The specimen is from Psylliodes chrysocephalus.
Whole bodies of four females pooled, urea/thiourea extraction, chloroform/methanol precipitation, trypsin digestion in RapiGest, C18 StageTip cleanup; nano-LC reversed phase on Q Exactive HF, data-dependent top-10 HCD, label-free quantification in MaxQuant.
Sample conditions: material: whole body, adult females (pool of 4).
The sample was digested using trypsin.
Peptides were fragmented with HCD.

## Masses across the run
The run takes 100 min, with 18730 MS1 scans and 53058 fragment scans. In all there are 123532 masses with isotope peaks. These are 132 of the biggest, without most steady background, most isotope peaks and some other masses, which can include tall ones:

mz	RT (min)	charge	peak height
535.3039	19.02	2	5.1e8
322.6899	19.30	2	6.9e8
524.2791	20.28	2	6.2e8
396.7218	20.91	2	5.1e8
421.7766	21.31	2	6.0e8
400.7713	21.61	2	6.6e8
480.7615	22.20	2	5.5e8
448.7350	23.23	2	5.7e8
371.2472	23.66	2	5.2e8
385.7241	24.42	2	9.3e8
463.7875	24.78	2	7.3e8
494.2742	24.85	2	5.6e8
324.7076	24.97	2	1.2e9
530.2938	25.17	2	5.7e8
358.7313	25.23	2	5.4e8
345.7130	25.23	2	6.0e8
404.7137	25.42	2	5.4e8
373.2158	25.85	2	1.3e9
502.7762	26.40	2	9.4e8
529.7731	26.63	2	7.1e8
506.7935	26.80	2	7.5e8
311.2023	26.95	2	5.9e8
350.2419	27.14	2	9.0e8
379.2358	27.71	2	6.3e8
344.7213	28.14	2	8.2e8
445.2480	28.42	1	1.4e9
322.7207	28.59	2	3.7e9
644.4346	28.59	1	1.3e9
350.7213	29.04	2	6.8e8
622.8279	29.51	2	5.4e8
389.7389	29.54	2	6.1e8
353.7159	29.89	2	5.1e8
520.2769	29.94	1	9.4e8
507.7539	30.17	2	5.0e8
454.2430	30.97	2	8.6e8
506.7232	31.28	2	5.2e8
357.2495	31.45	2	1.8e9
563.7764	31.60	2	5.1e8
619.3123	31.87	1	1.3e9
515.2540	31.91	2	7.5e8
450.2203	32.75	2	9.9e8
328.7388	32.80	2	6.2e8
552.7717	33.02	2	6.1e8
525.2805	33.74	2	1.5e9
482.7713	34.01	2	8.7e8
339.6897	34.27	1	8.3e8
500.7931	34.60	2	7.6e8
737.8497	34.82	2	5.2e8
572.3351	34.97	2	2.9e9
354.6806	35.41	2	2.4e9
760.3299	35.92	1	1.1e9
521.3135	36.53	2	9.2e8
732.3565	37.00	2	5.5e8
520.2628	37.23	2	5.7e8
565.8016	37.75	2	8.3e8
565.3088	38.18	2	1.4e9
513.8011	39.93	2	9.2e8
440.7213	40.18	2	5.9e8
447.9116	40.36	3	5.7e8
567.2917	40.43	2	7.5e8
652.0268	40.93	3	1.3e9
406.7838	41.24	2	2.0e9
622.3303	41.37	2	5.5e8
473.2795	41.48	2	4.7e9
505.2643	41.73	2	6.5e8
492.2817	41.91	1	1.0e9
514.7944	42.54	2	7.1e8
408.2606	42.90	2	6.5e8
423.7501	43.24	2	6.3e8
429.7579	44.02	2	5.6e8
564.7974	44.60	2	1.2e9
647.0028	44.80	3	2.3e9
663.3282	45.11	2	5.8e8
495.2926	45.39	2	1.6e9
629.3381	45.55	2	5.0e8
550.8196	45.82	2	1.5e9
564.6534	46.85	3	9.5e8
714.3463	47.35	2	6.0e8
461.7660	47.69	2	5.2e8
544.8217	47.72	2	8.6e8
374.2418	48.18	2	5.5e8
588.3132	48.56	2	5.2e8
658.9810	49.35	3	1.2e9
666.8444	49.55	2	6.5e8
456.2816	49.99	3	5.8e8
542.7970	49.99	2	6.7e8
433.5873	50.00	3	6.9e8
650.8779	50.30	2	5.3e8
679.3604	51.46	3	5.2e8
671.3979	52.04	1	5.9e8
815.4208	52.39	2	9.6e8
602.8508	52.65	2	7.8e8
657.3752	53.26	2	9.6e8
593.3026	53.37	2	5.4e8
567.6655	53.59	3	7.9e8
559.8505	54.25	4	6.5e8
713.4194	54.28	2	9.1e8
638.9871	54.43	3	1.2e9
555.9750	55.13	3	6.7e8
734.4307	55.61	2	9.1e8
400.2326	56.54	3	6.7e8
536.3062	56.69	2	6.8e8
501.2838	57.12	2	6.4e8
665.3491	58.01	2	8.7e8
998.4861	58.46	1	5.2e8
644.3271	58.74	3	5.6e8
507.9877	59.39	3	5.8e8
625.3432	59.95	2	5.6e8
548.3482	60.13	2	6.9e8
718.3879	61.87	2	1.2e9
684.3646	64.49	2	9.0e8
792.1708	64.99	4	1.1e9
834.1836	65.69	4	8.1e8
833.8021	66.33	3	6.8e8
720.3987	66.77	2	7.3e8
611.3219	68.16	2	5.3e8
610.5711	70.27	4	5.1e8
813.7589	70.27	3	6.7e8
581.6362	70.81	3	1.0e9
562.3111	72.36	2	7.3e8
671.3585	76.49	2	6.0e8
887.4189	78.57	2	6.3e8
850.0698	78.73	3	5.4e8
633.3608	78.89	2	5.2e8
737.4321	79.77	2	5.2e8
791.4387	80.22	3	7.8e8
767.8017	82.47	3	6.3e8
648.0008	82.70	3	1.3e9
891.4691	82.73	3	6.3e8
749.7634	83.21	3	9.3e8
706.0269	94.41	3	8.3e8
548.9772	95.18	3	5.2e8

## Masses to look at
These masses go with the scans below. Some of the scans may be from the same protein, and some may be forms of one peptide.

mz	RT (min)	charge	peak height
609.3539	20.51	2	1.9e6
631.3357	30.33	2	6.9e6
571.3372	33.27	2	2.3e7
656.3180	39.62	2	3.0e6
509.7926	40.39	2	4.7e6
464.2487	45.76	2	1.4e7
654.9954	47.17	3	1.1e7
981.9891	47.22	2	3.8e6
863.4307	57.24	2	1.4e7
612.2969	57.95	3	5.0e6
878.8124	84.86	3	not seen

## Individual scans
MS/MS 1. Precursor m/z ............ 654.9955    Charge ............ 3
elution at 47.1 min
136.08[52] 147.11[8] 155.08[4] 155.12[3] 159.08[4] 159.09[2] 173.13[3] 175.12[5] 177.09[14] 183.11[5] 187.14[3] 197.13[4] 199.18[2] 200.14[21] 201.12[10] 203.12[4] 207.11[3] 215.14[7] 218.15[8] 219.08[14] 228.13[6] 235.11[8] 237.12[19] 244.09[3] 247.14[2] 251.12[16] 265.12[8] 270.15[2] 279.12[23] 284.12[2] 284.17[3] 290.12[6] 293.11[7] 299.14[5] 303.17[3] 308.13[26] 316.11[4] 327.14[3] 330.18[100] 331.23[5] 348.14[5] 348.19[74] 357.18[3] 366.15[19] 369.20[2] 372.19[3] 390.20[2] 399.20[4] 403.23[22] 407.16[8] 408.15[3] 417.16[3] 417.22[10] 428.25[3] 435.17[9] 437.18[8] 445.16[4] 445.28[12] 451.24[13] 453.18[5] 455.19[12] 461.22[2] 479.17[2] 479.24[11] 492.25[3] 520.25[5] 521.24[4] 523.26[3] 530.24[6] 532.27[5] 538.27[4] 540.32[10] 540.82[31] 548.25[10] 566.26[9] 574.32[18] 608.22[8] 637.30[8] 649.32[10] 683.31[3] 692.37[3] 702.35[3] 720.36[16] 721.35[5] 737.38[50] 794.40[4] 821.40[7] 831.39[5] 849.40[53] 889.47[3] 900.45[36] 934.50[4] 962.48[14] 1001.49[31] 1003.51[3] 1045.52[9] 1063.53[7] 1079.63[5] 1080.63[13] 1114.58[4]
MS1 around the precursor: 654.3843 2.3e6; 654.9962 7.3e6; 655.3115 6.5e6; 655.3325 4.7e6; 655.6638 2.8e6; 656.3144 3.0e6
Putative IDs: {"KIYEDAEITYYENLAK": 0.99}
Source protein: Elongation factor 1-delta (PSYICH_LOCUS4409, A0A9P0CMZ4)
Peak identities:
b(7)	849.40
Y immonium	136.08
y(6)	737.38
y(7)	900.45
y(8)	1001.49
y(2)-18	200.14
y(5)	574.32
b(6)	720.36
b(8)	962.48
y(4)	445.28
y(2)-17	201.12
b(5)	649.32
b(9)-18	1045.52
y(1)	147.11
int YEN	407.16
y(2)	218.15
a(7)	821.40
b(9)	1063.53
b(7)-18	831.39
y(13)(3+)	520.25
y(3)	331.23
b(9)(2+)	532.27
int EDA	316.11
int EDAE	445.16
a(8)	934.50
y(9)	1114.58
b(9)-18(2+)	523.26
a(6)	692.37
int ENL	357.18
y(8)-18(2+)	492.25
y(4)-17	428.25
b(6)-18	702.35
y(6)(2+)	369.20

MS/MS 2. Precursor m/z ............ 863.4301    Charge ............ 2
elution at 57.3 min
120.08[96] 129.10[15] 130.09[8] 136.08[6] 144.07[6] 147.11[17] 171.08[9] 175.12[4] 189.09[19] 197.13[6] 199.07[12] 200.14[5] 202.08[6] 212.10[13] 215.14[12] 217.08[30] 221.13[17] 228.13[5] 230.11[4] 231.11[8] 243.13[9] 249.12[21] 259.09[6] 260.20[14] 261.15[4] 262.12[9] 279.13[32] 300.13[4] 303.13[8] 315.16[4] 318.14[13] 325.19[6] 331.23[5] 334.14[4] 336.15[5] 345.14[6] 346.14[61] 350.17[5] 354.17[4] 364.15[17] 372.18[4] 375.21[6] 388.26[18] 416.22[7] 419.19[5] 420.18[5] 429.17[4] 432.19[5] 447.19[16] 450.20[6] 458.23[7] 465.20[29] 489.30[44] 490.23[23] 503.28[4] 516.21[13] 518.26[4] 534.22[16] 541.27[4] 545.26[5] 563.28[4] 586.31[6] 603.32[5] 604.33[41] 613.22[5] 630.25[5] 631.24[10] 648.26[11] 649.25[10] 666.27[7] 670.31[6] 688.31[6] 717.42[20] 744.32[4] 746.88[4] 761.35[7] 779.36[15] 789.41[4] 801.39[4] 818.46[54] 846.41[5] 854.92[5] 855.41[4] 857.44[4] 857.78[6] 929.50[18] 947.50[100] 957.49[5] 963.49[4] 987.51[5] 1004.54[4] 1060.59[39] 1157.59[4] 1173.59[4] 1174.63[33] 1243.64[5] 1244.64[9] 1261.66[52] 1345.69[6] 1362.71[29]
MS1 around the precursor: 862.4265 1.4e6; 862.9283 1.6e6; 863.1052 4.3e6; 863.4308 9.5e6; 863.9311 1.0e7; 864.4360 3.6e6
Putative IDs: {"DTFTSNIETIDTGAIK": 0.99}
Source protein: Elongation factor 1-delta (PSYICH_LOCUS4409, A0A9P0CMZ4)
Peak identities:
y(9)	947.50
F immonium	120.08
b(3)-18	346.14
y(8)	818.46
y(12)	1261.66
y(5)	489.30
y(6)	604.33
y(10)	1060.59
y(11)	1174.63
b(2)	217.08
b(4)	465.20
y(13)	1362.71
int TF	249.12
y(7)	717.42
a(2)	189.09
y(9)-18	929.50
y(4)	388.26
b(3)	364.15
y(1)	147.11
int TF-28	221.13
b(4)-18	447.19
b(5)-18	534.22
b(7)	779.36
y(1)-18	129.10
y(2)	260.20
int TGA-18	212.10
int TI	215.14
b(2)-18	199.07
b(6)-18	648.26
b(6)-17	649.25
y(12)-17	1244.64
int IE	243.13
y(1)-17	130.09
int TF-18	231.11
int TSN	303.13
b(7)-18	761.35
int TSNI	416.22
b(6)	666.27
int NIET	458.23
y(13)-17	1345.69
int FTSN	450.20
int DTGA	345.14
int SN	202.08
int TI-18	197.13
y(3)	331.23
int NI	228.13
int NI-28	200.14
precursor-17(2+)	854.92
int TFT	350.17
y(12)-18	1243.64
a(3)	336.15
y(14)-17(2+)	746.88
int TGA	230.11
int SNI	315.16

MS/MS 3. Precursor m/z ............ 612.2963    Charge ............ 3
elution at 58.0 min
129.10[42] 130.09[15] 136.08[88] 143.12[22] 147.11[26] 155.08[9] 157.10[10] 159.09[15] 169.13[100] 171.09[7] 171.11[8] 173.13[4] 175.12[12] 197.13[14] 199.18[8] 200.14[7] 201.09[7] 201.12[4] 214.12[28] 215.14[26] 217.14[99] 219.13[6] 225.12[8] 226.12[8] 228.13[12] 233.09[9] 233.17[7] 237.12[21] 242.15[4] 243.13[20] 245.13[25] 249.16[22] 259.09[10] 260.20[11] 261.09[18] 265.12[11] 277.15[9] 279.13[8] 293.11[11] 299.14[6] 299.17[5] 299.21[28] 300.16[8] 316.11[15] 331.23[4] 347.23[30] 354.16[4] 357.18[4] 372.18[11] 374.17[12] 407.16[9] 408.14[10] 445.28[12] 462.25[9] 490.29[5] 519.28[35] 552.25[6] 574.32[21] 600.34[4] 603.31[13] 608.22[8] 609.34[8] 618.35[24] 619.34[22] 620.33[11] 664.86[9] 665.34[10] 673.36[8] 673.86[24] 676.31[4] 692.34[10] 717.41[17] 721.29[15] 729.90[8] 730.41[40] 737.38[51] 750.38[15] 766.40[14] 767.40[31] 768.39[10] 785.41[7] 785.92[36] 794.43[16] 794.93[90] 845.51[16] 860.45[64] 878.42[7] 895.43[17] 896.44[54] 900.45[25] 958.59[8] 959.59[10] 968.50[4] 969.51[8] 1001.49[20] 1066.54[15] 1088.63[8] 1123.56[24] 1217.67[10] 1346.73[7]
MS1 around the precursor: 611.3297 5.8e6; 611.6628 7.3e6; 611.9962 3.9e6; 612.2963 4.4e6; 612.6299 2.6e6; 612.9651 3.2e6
Relative to scan 1, the neutral mass is about 128.10 Da lighter. Recurring here: scan 1's y(1), y(3), y(4), y(6), y(7) and y(8).
Putative IDs: {"IYEDAEITYYENLAK": 0.99}
Source protein: Elongation factor 1-delta (PSYICH_LOCUS4409, A0A9P0CMZ4)
Peak identities:
Y immonium	136.08
y(6)	737.38
y(1)-18	129.10
y(1)	147.11
y(7)	900.45
a(2)	249.16
y(8)	1001.49
y(1)-17	130.09
y(4)	445.28
b(2)	277.15
y(2)-18	200.14
y(2)-17	201.12
y(3)	331.23

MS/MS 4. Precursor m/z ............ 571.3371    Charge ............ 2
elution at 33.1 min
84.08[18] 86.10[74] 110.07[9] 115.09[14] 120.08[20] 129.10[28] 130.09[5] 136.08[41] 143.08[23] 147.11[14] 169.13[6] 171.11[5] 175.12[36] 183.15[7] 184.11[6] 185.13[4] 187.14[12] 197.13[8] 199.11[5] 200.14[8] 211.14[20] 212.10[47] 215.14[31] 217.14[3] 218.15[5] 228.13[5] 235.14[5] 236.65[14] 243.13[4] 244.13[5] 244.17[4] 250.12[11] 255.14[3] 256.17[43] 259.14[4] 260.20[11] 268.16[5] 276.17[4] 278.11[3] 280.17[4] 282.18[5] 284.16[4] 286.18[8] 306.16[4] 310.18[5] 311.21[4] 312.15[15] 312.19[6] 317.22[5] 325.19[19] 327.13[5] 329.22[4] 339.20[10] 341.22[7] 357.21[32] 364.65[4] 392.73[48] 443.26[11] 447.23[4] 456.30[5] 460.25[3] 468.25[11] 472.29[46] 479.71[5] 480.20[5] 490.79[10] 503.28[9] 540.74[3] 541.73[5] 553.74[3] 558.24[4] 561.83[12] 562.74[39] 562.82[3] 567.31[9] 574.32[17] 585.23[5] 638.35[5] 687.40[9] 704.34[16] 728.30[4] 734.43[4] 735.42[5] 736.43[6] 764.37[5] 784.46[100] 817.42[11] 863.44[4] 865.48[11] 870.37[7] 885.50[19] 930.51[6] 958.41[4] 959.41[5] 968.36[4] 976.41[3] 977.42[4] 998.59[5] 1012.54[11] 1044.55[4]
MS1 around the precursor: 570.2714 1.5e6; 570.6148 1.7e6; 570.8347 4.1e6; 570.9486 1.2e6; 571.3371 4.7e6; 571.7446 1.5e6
Putative IDs: {"AALTPLAGEVAK selected as M+1": 0.99}
Source protein: Elongation factor 1-delta (PSYICH_LOCUS4409, A0A9P0CMZ4)
Peak identities:
y(8)	784.46
L/I immonium	86.10
y(8)(2+)	392.73
b(3)	256.17
b(4)	357.21
y(1)-18	129.10
b(2)	143.08
y(9)	885.50
K-17 immonium	84.08
y(6)	574.32
a(2)	115.09
y(1)	147.11
precursor-18(2+)	561.83
y(9)(2+)	443.26
int PLAGE	468.25
b(4)-18	339.20
y(10)-18(2+)	490.79
y(7)	687.40
y(5)	503.28
int PLAGEV	567.31
y(2)-18	200.14
int ALT	286.18
int LTP	312.19
y(10)	998.59
y(3)	317.22
y(1)-17	130.09
int PLA	282.18
int ALT-18	268.16
y(2)	218.15
a(4)	329.22

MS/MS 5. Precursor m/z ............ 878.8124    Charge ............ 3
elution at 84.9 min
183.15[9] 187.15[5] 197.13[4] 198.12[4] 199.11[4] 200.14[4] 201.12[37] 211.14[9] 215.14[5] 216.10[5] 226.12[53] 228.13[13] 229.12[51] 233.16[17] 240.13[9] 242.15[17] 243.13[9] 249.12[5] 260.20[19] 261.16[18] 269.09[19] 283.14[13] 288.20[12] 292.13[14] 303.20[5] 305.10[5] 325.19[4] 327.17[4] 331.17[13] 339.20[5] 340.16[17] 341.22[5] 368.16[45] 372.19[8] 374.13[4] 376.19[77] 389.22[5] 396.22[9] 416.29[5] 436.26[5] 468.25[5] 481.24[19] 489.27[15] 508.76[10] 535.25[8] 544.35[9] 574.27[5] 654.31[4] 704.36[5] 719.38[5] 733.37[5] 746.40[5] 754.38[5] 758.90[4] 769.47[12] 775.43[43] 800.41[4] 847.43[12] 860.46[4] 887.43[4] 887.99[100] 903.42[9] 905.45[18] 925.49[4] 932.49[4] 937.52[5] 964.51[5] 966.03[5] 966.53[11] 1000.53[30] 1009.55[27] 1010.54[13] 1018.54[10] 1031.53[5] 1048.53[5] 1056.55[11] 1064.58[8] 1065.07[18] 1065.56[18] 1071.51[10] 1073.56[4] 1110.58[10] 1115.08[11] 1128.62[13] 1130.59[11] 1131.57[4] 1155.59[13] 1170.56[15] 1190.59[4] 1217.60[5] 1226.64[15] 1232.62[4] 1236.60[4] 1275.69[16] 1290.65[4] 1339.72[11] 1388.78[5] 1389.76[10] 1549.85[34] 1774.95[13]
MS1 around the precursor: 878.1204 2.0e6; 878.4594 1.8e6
Putative IDs: {"DIFLQSGVPQPILAHIWALC(cam)DIK": 0.99}
Source protein: Epidermal growth factor receptor substrate 15-like 1 (PSYICH_LOCUS3983, A0A9P0GAJ0)
Peak identities:
y(15)(2+)	887.99
b(3)	376.19
int PQ	226.12
b(2)	229.12
y(13)(2+)	775.43
a(2)	201.12
y(13)	1549.85
y(8)-18	1000.53
y(18)(2+)	1009.55
y(2)	260.20
int IF	261.16
y(7)	905.45
y(19)-17(2+)	1065.07
int IF-28	233.16
int LQ	242.15
b(4)	489.27
y(10)	1226.64
y(15)	1774.95
y(9)	1155.59
y(11)	1339.72
b(20)(2+)	1130.59
y(8)	1018.54
int PI	211.14
int PI-28	183.15
y(19)-18(2+)	1064.58
int QSGV	372.19
y(4)	535.25
int QS	216.10
b(6)	704.36
int PQPI	436.26
y(16)(2+)	937.52
int QPI	339.20
int FLQ	389.22
y(17)(2+)	966.03
y(6)	719.38
y(7)-18	887.43
y(19)(2+)	1073.56
int VP	197.13
b(8)	860.46
int VPQ	325.19
int PQ-28	198.12

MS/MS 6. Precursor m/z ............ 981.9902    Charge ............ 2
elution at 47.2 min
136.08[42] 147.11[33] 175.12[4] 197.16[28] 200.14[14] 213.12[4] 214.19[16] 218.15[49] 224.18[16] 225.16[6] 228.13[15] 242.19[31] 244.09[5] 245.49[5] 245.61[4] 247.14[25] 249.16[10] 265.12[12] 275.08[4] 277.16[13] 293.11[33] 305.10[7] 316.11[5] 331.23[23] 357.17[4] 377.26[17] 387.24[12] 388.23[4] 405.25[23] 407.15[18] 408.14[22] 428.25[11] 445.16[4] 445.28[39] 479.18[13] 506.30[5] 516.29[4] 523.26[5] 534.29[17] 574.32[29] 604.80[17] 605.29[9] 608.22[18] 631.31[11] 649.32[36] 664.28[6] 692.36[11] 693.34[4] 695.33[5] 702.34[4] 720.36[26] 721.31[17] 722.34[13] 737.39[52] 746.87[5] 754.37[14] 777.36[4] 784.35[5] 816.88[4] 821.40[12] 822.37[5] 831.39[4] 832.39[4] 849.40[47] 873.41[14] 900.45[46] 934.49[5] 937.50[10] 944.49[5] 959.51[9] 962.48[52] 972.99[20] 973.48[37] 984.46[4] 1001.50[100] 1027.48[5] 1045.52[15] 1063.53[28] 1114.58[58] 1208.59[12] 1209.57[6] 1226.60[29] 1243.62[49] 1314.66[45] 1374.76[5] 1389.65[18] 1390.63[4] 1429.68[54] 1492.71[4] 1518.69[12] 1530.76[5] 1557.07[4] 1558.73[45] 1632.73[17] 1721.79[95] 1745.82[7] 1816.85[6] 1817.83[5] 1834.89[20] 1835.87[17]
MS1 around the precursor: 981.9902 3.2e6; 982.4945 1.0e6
Same neutral mass as scan 1, at another charge and at about the same time. Recurring here: scan 1's y(2), y(3), y(4), y(5), y(6), y(7), y(8) and y(9).
Putative IDs: {"KIYEDAEITYYENLAK": 0.99}
Source protein: Elongation factor 1-delta (PSYICH_LOCUS4409, A0A9P0CMZ4)
Peak identities:
y(8)	1001.50
y(14)	1721.79
y(9)	1114.58
y(12)	1429.68
b(8)	962.48
y(6)	737.39
y(2)	218.15
y(10)	1243.62
b(7)	849.40
y(7)	900.45
y(11)	1314.66
y(13)	1558.73
Y immonium	136.08
y(4)	445.28
precursor-17(2+)	973.48
b(5)	649.32
y(1)	147.11
int YE	293.11
b(2)	242.19
y(5)	574.32
b(10)	1226.60
b(9)	1063.53
b(6)	720.36
b(3)	405.25
y(3)	331.23
int YED	408.14
precursor-18(2+)	972.99
y(15)	1834.89
int YEN	407.15
b(11)	1389.65
b(13)	1632.73
a(3)	377.26
b(10)-18(2+)	604.80
b(4)	534.29
b(2)-18	224.18
a(2)	214.19
b(9)-18	1045.52
int NL	228.13
y(2)-18	200.14
b(14)(2+)	873.41
int YEDA	479.18
int IY	277.16
b(10)-18	1208.59
b(3)-18	387.24
b(12)	1518.69
a(7)	821.40
int TY	265.12
b(5)-18	631.31
y(4)-17	428.25
a(6)	692.36
int IY-28	249.16
b(10)-17(2+)	605.29
b(14)	1745.82
b(2)-17	225.16
b(10)-17	1209.57
b(15)	1816.85
y(15)-17	1817.83
b(11)(2+)	695.33
int EDA	316.11
int EN	244.09
a(4)	506.30
a(8)	934.49
b(9)-18(2+)	523.26
y(8)-17	984.46
b(6)-18	702.34
b(13)(2+)	816.88
int EDAE	445.16
b(7)-18 isotope	832.39
b(7)-18	831.39
b(4)-18	516.29
b(3)-17	388.23

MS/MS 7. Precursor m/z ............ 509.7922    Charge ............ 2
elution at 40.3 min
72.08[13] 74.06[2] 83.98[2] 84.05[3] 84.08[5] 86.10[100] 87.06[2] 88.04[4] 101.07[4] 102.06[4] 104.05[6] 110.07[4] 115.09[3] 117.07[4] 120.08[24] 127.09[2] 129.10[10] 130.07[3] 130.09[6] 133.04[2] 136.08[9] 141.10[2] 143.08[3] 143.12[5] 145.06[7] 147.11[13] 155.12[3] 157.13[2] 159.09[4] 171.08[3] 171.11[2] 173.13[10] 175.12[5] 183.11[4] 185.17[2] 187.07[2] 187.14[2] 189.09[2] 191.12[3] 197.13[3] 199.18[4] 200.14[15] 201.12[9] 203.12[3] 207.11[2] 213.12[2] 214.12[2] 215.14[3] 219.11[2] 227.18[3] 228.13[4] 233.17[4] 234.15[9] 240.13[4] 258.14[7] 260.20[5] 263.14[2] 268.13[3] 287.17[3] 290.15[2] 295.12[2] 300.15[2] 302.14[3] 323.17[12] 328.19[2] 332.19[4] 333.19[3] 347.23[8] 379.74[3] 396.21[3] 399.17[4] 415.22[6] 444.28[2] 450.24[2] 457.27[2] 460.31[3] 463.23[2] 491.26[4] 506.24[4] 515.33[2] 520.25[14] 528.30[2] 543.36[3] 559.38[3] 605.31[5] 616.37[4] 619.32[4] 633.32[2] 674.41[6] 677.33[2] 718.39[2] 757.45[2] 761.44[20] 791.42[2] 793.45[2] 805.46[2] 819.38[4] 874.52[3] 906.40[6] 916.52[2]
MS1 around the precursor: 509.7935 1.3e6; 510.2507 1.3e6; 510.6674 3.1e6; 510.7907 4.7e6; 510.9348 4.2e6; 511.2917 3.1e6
Putative IDs: {"SGLSDVILSK": 0.99}
Source protein: Epidermal growth factor receptor substrate 15-like 1 (PSYICH_LOCUS3983, A0A9P0GAJ0)
Peak identities:
L/I immonium	86.10
y(7)	761.44
V immonium	72.08
y(1)	147.11
y(1)-18	129.10
y(2)	234.15
y(3)	347.23
b(2)	145.06
b(3)	258.14
y(6)	674.41
y(1)-17	130.09
int LSDV	415.22
K-17 immonium	84.08
a(2)	117.07
b(3)-18	240.13
D immonium	88.04
int SDV	302.14
y(4)	460.31
y(5)	559.38
y(8)	874.52
int DVI	328.19
y(9)-18(2+)	457.27

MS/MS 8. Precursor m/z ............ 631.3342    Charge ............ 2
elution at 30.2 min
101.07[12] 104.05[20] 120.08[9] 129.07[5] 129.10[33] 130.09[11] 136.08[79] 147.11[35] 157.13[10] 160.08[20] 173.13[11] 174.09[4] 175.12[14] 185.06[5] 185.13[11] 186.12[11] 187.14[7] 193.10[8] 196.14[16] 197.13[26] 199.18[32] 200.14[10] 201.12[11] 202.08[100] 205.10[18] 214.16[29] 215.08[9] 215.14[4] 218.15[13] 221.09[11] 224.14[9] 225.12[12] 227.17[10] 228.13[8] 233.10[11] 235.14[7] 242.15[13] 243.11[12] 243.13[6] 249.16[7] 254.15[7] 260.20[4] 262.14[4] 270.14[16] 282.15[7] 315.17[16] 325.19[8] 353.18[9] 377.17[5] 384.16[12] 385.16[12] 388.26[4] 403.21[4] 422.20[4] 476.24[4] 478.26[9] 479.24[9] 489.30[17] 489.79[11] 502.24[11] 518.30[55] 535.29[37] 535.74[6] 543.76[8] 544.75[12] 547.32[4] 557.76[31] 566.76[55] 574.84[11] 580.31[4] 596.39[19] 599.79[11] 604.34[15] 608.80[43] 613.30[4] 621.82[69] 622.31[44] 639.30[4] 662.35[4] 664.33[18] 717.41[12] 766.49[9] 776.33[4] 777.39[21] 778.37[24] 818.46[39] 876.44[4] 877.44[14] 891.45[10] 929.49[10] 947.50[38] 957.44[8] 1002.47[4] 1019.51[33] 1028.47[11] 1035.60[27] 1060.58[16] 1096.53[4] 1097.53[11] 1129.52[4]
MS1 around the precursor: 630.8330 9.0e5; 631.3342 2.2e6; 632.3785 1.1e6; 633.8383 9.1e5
Against scan 2, this peptide measures about 464.19 Da lighter. The peaks in common include that scan's y(2), y(4), y(5), y(6), y(7), y(8), y(9) and y(10). Shifted by that mass: that scan's b(6) to 202.08 (b(2) here), b(7) to 315.17 (b(3) here).
Putative IDs: {"SNIETIDTGAIK": 0.99}
Source protein: Elongation factor 1-delta (PSYICH_LOCUS4409, A0A9P0CMZ4)
Peak identities:
b(2)	202.08
y(8)	818.46
y(9)	947.50
y(1)	147.11
y(1)-18	129.10
y(5)	489.30
y(10)	1060.58
b(3)	315.17
y(6)	604.34
int GAI	242.15
y(7)	717.41
y(1)-17	130.09
y(9)-18	929.49
b(2)-17	185.06
y(2)	260.20
y(4)	388.26
b(10)	1002.47
a(2)	174.09
Looks chimeric with: YGYVDDTGTLR, charge 2, m/z 630.30; its peaks: y(1) 175.12, b(2) 221.09, b(3) 384.16, y(5) 547.32, y(6) 662.35, y(8) 876.44, y(10) 1096.53

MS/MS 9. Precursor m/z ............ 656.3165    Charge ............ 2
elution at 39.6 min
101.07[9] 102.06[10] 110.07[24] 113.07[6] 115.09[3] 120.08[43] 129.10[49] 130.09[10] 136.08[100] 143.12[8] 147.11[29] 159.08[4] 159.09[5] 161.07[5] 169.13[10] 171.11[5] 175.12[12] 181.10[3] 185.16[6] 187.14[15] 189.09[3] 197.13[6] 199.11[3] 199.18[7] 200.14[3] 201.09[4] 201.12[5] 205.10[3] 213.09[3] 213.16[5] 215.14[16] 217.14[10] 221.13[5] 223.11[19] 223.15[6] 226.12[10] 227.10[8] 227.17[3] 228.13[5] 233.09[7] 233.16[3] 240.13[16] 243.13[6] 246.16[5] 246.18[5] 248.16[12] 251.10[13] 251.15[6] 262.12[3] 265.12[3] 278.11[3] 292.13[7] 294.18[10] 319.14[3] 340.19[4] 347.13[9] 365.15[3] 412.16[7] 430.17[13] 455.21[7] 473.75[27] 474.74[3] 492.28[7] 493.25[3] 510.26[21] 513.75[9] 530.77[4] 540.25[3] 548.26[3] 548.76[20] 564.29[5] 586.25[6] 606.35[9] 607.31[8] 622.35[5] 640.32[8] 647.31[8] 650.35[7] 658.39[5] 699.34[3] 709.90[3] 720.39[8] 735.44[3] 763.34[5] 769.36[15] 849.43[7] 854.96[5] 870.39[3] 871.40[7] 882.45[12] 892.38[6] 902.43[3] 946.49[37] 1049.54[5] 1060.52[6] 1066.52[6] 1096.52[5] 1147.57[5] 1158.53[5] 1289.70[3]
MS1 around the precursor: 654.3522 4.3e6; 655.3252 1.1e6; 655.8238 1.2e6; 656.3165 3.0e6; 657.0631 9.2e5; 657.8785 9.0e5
Putative IDs: {"YSNPELDMITK selected as M+1": 0.99}
Source protein: Epidermal growth factor receptor substrate 15-like 1 (PSYICH_LOCUS3983, A0A9P0GAJ0)
Peak identities:
Y immonium	136.08
y(1)-18	129.10
y(8)	946.49
y(1)	147.11
y(8)(2+)	473.75
a(2)	223.11
b(2)	251.10
y(2)	248.16
E immonium	102.06
y(1)-17	130.09
b(3)-18	347.13
y(5)	607.31
y(6)	720.39
precursor-17(2+)	647.31
int PELD	455.21
y(4)	492.28
b(2)-18	233.09
y(7)	849.43
int PELDM	586.25
y(10)	1147.57
y(9)(2+)	530.77
int PEL	340.19
b(3)	365.15
int PELDMI	699.34

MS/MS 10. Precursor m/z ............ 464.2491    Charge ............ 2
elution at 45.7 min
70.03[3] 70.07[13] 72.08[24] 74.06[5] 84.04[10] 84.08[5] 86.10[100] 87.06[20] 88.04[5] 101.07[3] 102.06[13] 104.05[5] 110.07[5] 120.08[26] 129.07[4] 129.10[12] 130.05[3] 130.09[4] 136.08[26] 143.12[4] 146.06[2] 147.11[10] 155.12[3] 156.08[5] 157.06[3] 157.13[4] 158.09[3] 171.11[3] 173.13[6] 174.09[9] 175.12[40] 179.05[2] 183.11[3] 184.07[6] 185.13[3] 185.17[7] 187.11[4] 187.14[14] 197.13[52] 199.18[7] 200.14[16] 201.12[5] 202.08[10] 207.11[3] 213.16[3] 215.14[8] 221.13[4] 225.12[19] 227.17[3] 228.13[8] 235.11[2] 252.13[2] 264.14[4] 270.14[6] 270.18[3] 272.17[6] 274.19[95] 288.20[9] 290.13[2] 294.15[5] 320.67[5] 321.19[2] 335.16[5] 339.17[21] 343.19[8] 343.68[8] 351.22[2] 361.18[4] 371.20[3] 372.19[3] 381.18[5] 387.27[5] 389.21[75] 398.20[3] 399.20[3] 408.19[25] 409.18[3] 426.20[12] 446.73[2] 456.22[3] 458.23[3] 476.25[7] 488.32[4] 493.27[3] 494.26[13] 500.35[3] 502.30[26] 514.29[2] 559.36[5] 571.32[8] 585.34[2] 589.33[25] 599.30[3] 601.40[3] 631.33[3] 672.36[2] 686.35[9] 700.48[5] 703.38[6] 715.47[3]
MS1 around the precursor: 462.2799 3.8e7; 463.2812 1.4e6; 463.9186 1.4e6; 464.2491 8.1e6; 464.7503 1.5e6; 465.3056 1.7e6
Putative IDs: {"(pyro)-QLNSIDVR": 0.99}
Source protein: Elongation factor 1-delta (PSYICH_LOCUS4409, A0A9P0CMZ4)
Peak identities:
L/I immonium	86.10
y(2)	274.19
y(3)	389.21
a(2)	197.13
y(1)	175.12
y(4)	502.30
y(5)	589.33
b(4)-18	408.19
V immonium	72.08
b(3)	339.17
N immonium	87.06
b(2)	225.12
int LN-28	200.14
b(4)	426.20
a(1)	84.04
int NS	202.08
int NS-28	174.09
y(6)-17	686.35
int LN	228.13
y(6)-18(2+)	343.19
y(5)-18	571.32
y(6)-17(2+)	343.68
y(6)	703.38
int SI-28	173.13
int NS-18	184.07
D immonium	88.04
int SI	201.12
int SI-18	183.11
a(4)	398.20
y(1)-17	158.09
Q immonium	101.07
b(2)-18	207.11
y(3)-18	371.20
y(3)-17	372.19

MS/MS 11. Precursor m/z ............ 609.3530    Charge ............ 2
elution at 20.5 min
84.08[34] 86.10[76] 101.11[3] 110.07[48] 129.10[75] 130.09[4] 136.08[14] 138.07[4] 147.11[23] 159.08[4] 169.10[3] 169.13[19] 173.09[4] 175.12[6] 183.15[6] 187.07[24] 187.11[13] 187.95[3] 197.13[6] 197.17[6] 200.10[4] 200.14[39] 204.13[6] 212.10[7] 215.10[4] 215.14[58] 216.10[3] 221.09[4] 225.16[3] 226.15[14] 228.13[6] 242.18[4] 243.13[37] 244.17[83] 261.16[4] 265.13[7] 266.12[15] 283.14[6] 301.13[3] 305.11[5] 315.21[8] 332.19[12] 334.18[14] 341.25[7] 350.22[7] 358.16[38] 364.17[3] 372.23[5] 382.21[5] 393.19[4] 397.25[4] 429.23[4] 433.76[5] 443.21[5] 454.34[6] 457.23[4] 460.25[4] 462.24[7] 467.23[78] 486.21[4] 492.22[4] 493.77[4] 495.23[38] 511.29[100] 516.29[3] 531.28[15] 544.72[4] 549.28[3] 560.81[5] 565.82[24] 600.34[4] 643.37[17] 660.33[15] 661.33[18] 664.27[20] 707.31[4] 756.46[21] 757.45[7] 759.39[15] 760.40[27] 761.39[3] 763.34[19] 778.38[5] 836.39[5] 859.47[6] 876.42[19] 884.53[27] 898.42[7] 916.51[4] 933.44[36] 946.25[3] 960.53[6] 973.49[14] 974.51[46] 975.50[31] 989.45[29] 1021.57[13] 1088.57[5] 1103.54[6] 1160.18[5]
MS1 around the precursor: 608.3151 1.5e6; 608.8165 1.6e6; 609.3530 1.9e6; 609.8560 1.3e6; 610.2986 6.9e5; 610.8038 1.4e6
Putative IDs: {"PVHQISIAGAPK": 0.99}
Source protein: Elongation factor 1-delta (PSYICH_LOCUS4409, A0A9P0CMZ4)
Peak identities:
y(10)(2+)	511.29
y(2)	244.17
L/I immonium	86.10
y(1)-18	129.10
H immonium	110.07
K-17 immonium	84.08
y(9)	884.53
y(1)	147.11
y(8)	756.46
a(2)	169.13
y(7)	643.37
b(3)	334.18
y(2)-18	226.15
y(10)	1021.57
y(3)	315.21
b(4)	462.24
b(2)	197.13
y(4)	372.23
y(9)-18(2+)	433.76
y(1)-17	130.09
int AGA	200.10
precursor-18(2+)	600.34
K immonium	101.11

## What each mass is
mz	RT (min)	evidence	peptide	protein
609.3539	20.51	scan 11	PVHQISIAGAPK	Elongation factor 1-delta (A0A9P0CMZ4)
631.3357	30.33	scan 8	SNIETIDTGAIK	Elongation factor 1-delta (A0A9P0CMZ4)
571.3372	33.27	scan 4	AALTPLAGEVAK selected as M+1	Elongation factor 1-delta (A0A9P0CMZ4)
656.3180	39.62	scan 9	YSNPELDMITK selected as M+1	Epidermal growth factor receptor substrate 15-like 1 (A0A9P0GAJ0)
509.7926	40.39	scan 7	SGLSDVILSK	Epidermal growth factor receptor substrate 15-like 1 (A0A9P0GAJ0)
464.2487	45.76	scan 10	(pyro)-QLNSIDVR	Elongation factor 1-delta (A0A9P0CMZ4)
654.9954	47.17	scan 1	KIYEDAEITYYENLAK	Elongation factor 1-delta (A0A9P0CMZ4)
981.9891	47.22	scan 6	KIYEDAEITYYENLAK	Elongation factor 1-delta (A0A9P0CMZ4)
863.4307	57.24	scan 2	DTFTSNIETIDTGAIK	Elongation factor 1-delta (A0A9P0CMZ4)
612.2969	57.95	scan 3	IYEDAEITYYENLAK	Elongation factor 1-delta (A0A9P0CMZ4)
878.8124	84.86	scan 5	DIFLQSGVPQPILAHIWALC(cam)DIK	Epidermal growth factor receptor substrate 15-like 1 (A0A9P0GAJ0)

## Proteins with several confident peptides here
- Scans 1, 2, 3, 4, 6, 8, 10 and 11: 7 peptides of Elongation factor 1-delta (PSYICH_LOCUS4409, A0A9P0CMZ4). These scans cover residues 14-41, 51-66, 85-92 and 105-116 of its 253 residues.
- Scans 5, 7 and 9: 3 peptides of Epidermal growth factor receptor substrate 15-like 1 (PSYICH_LOCUS3983, A0A9P0GAJ0). These scans cover residues 103-112, 358-380 and 435-445 of its 998 residues.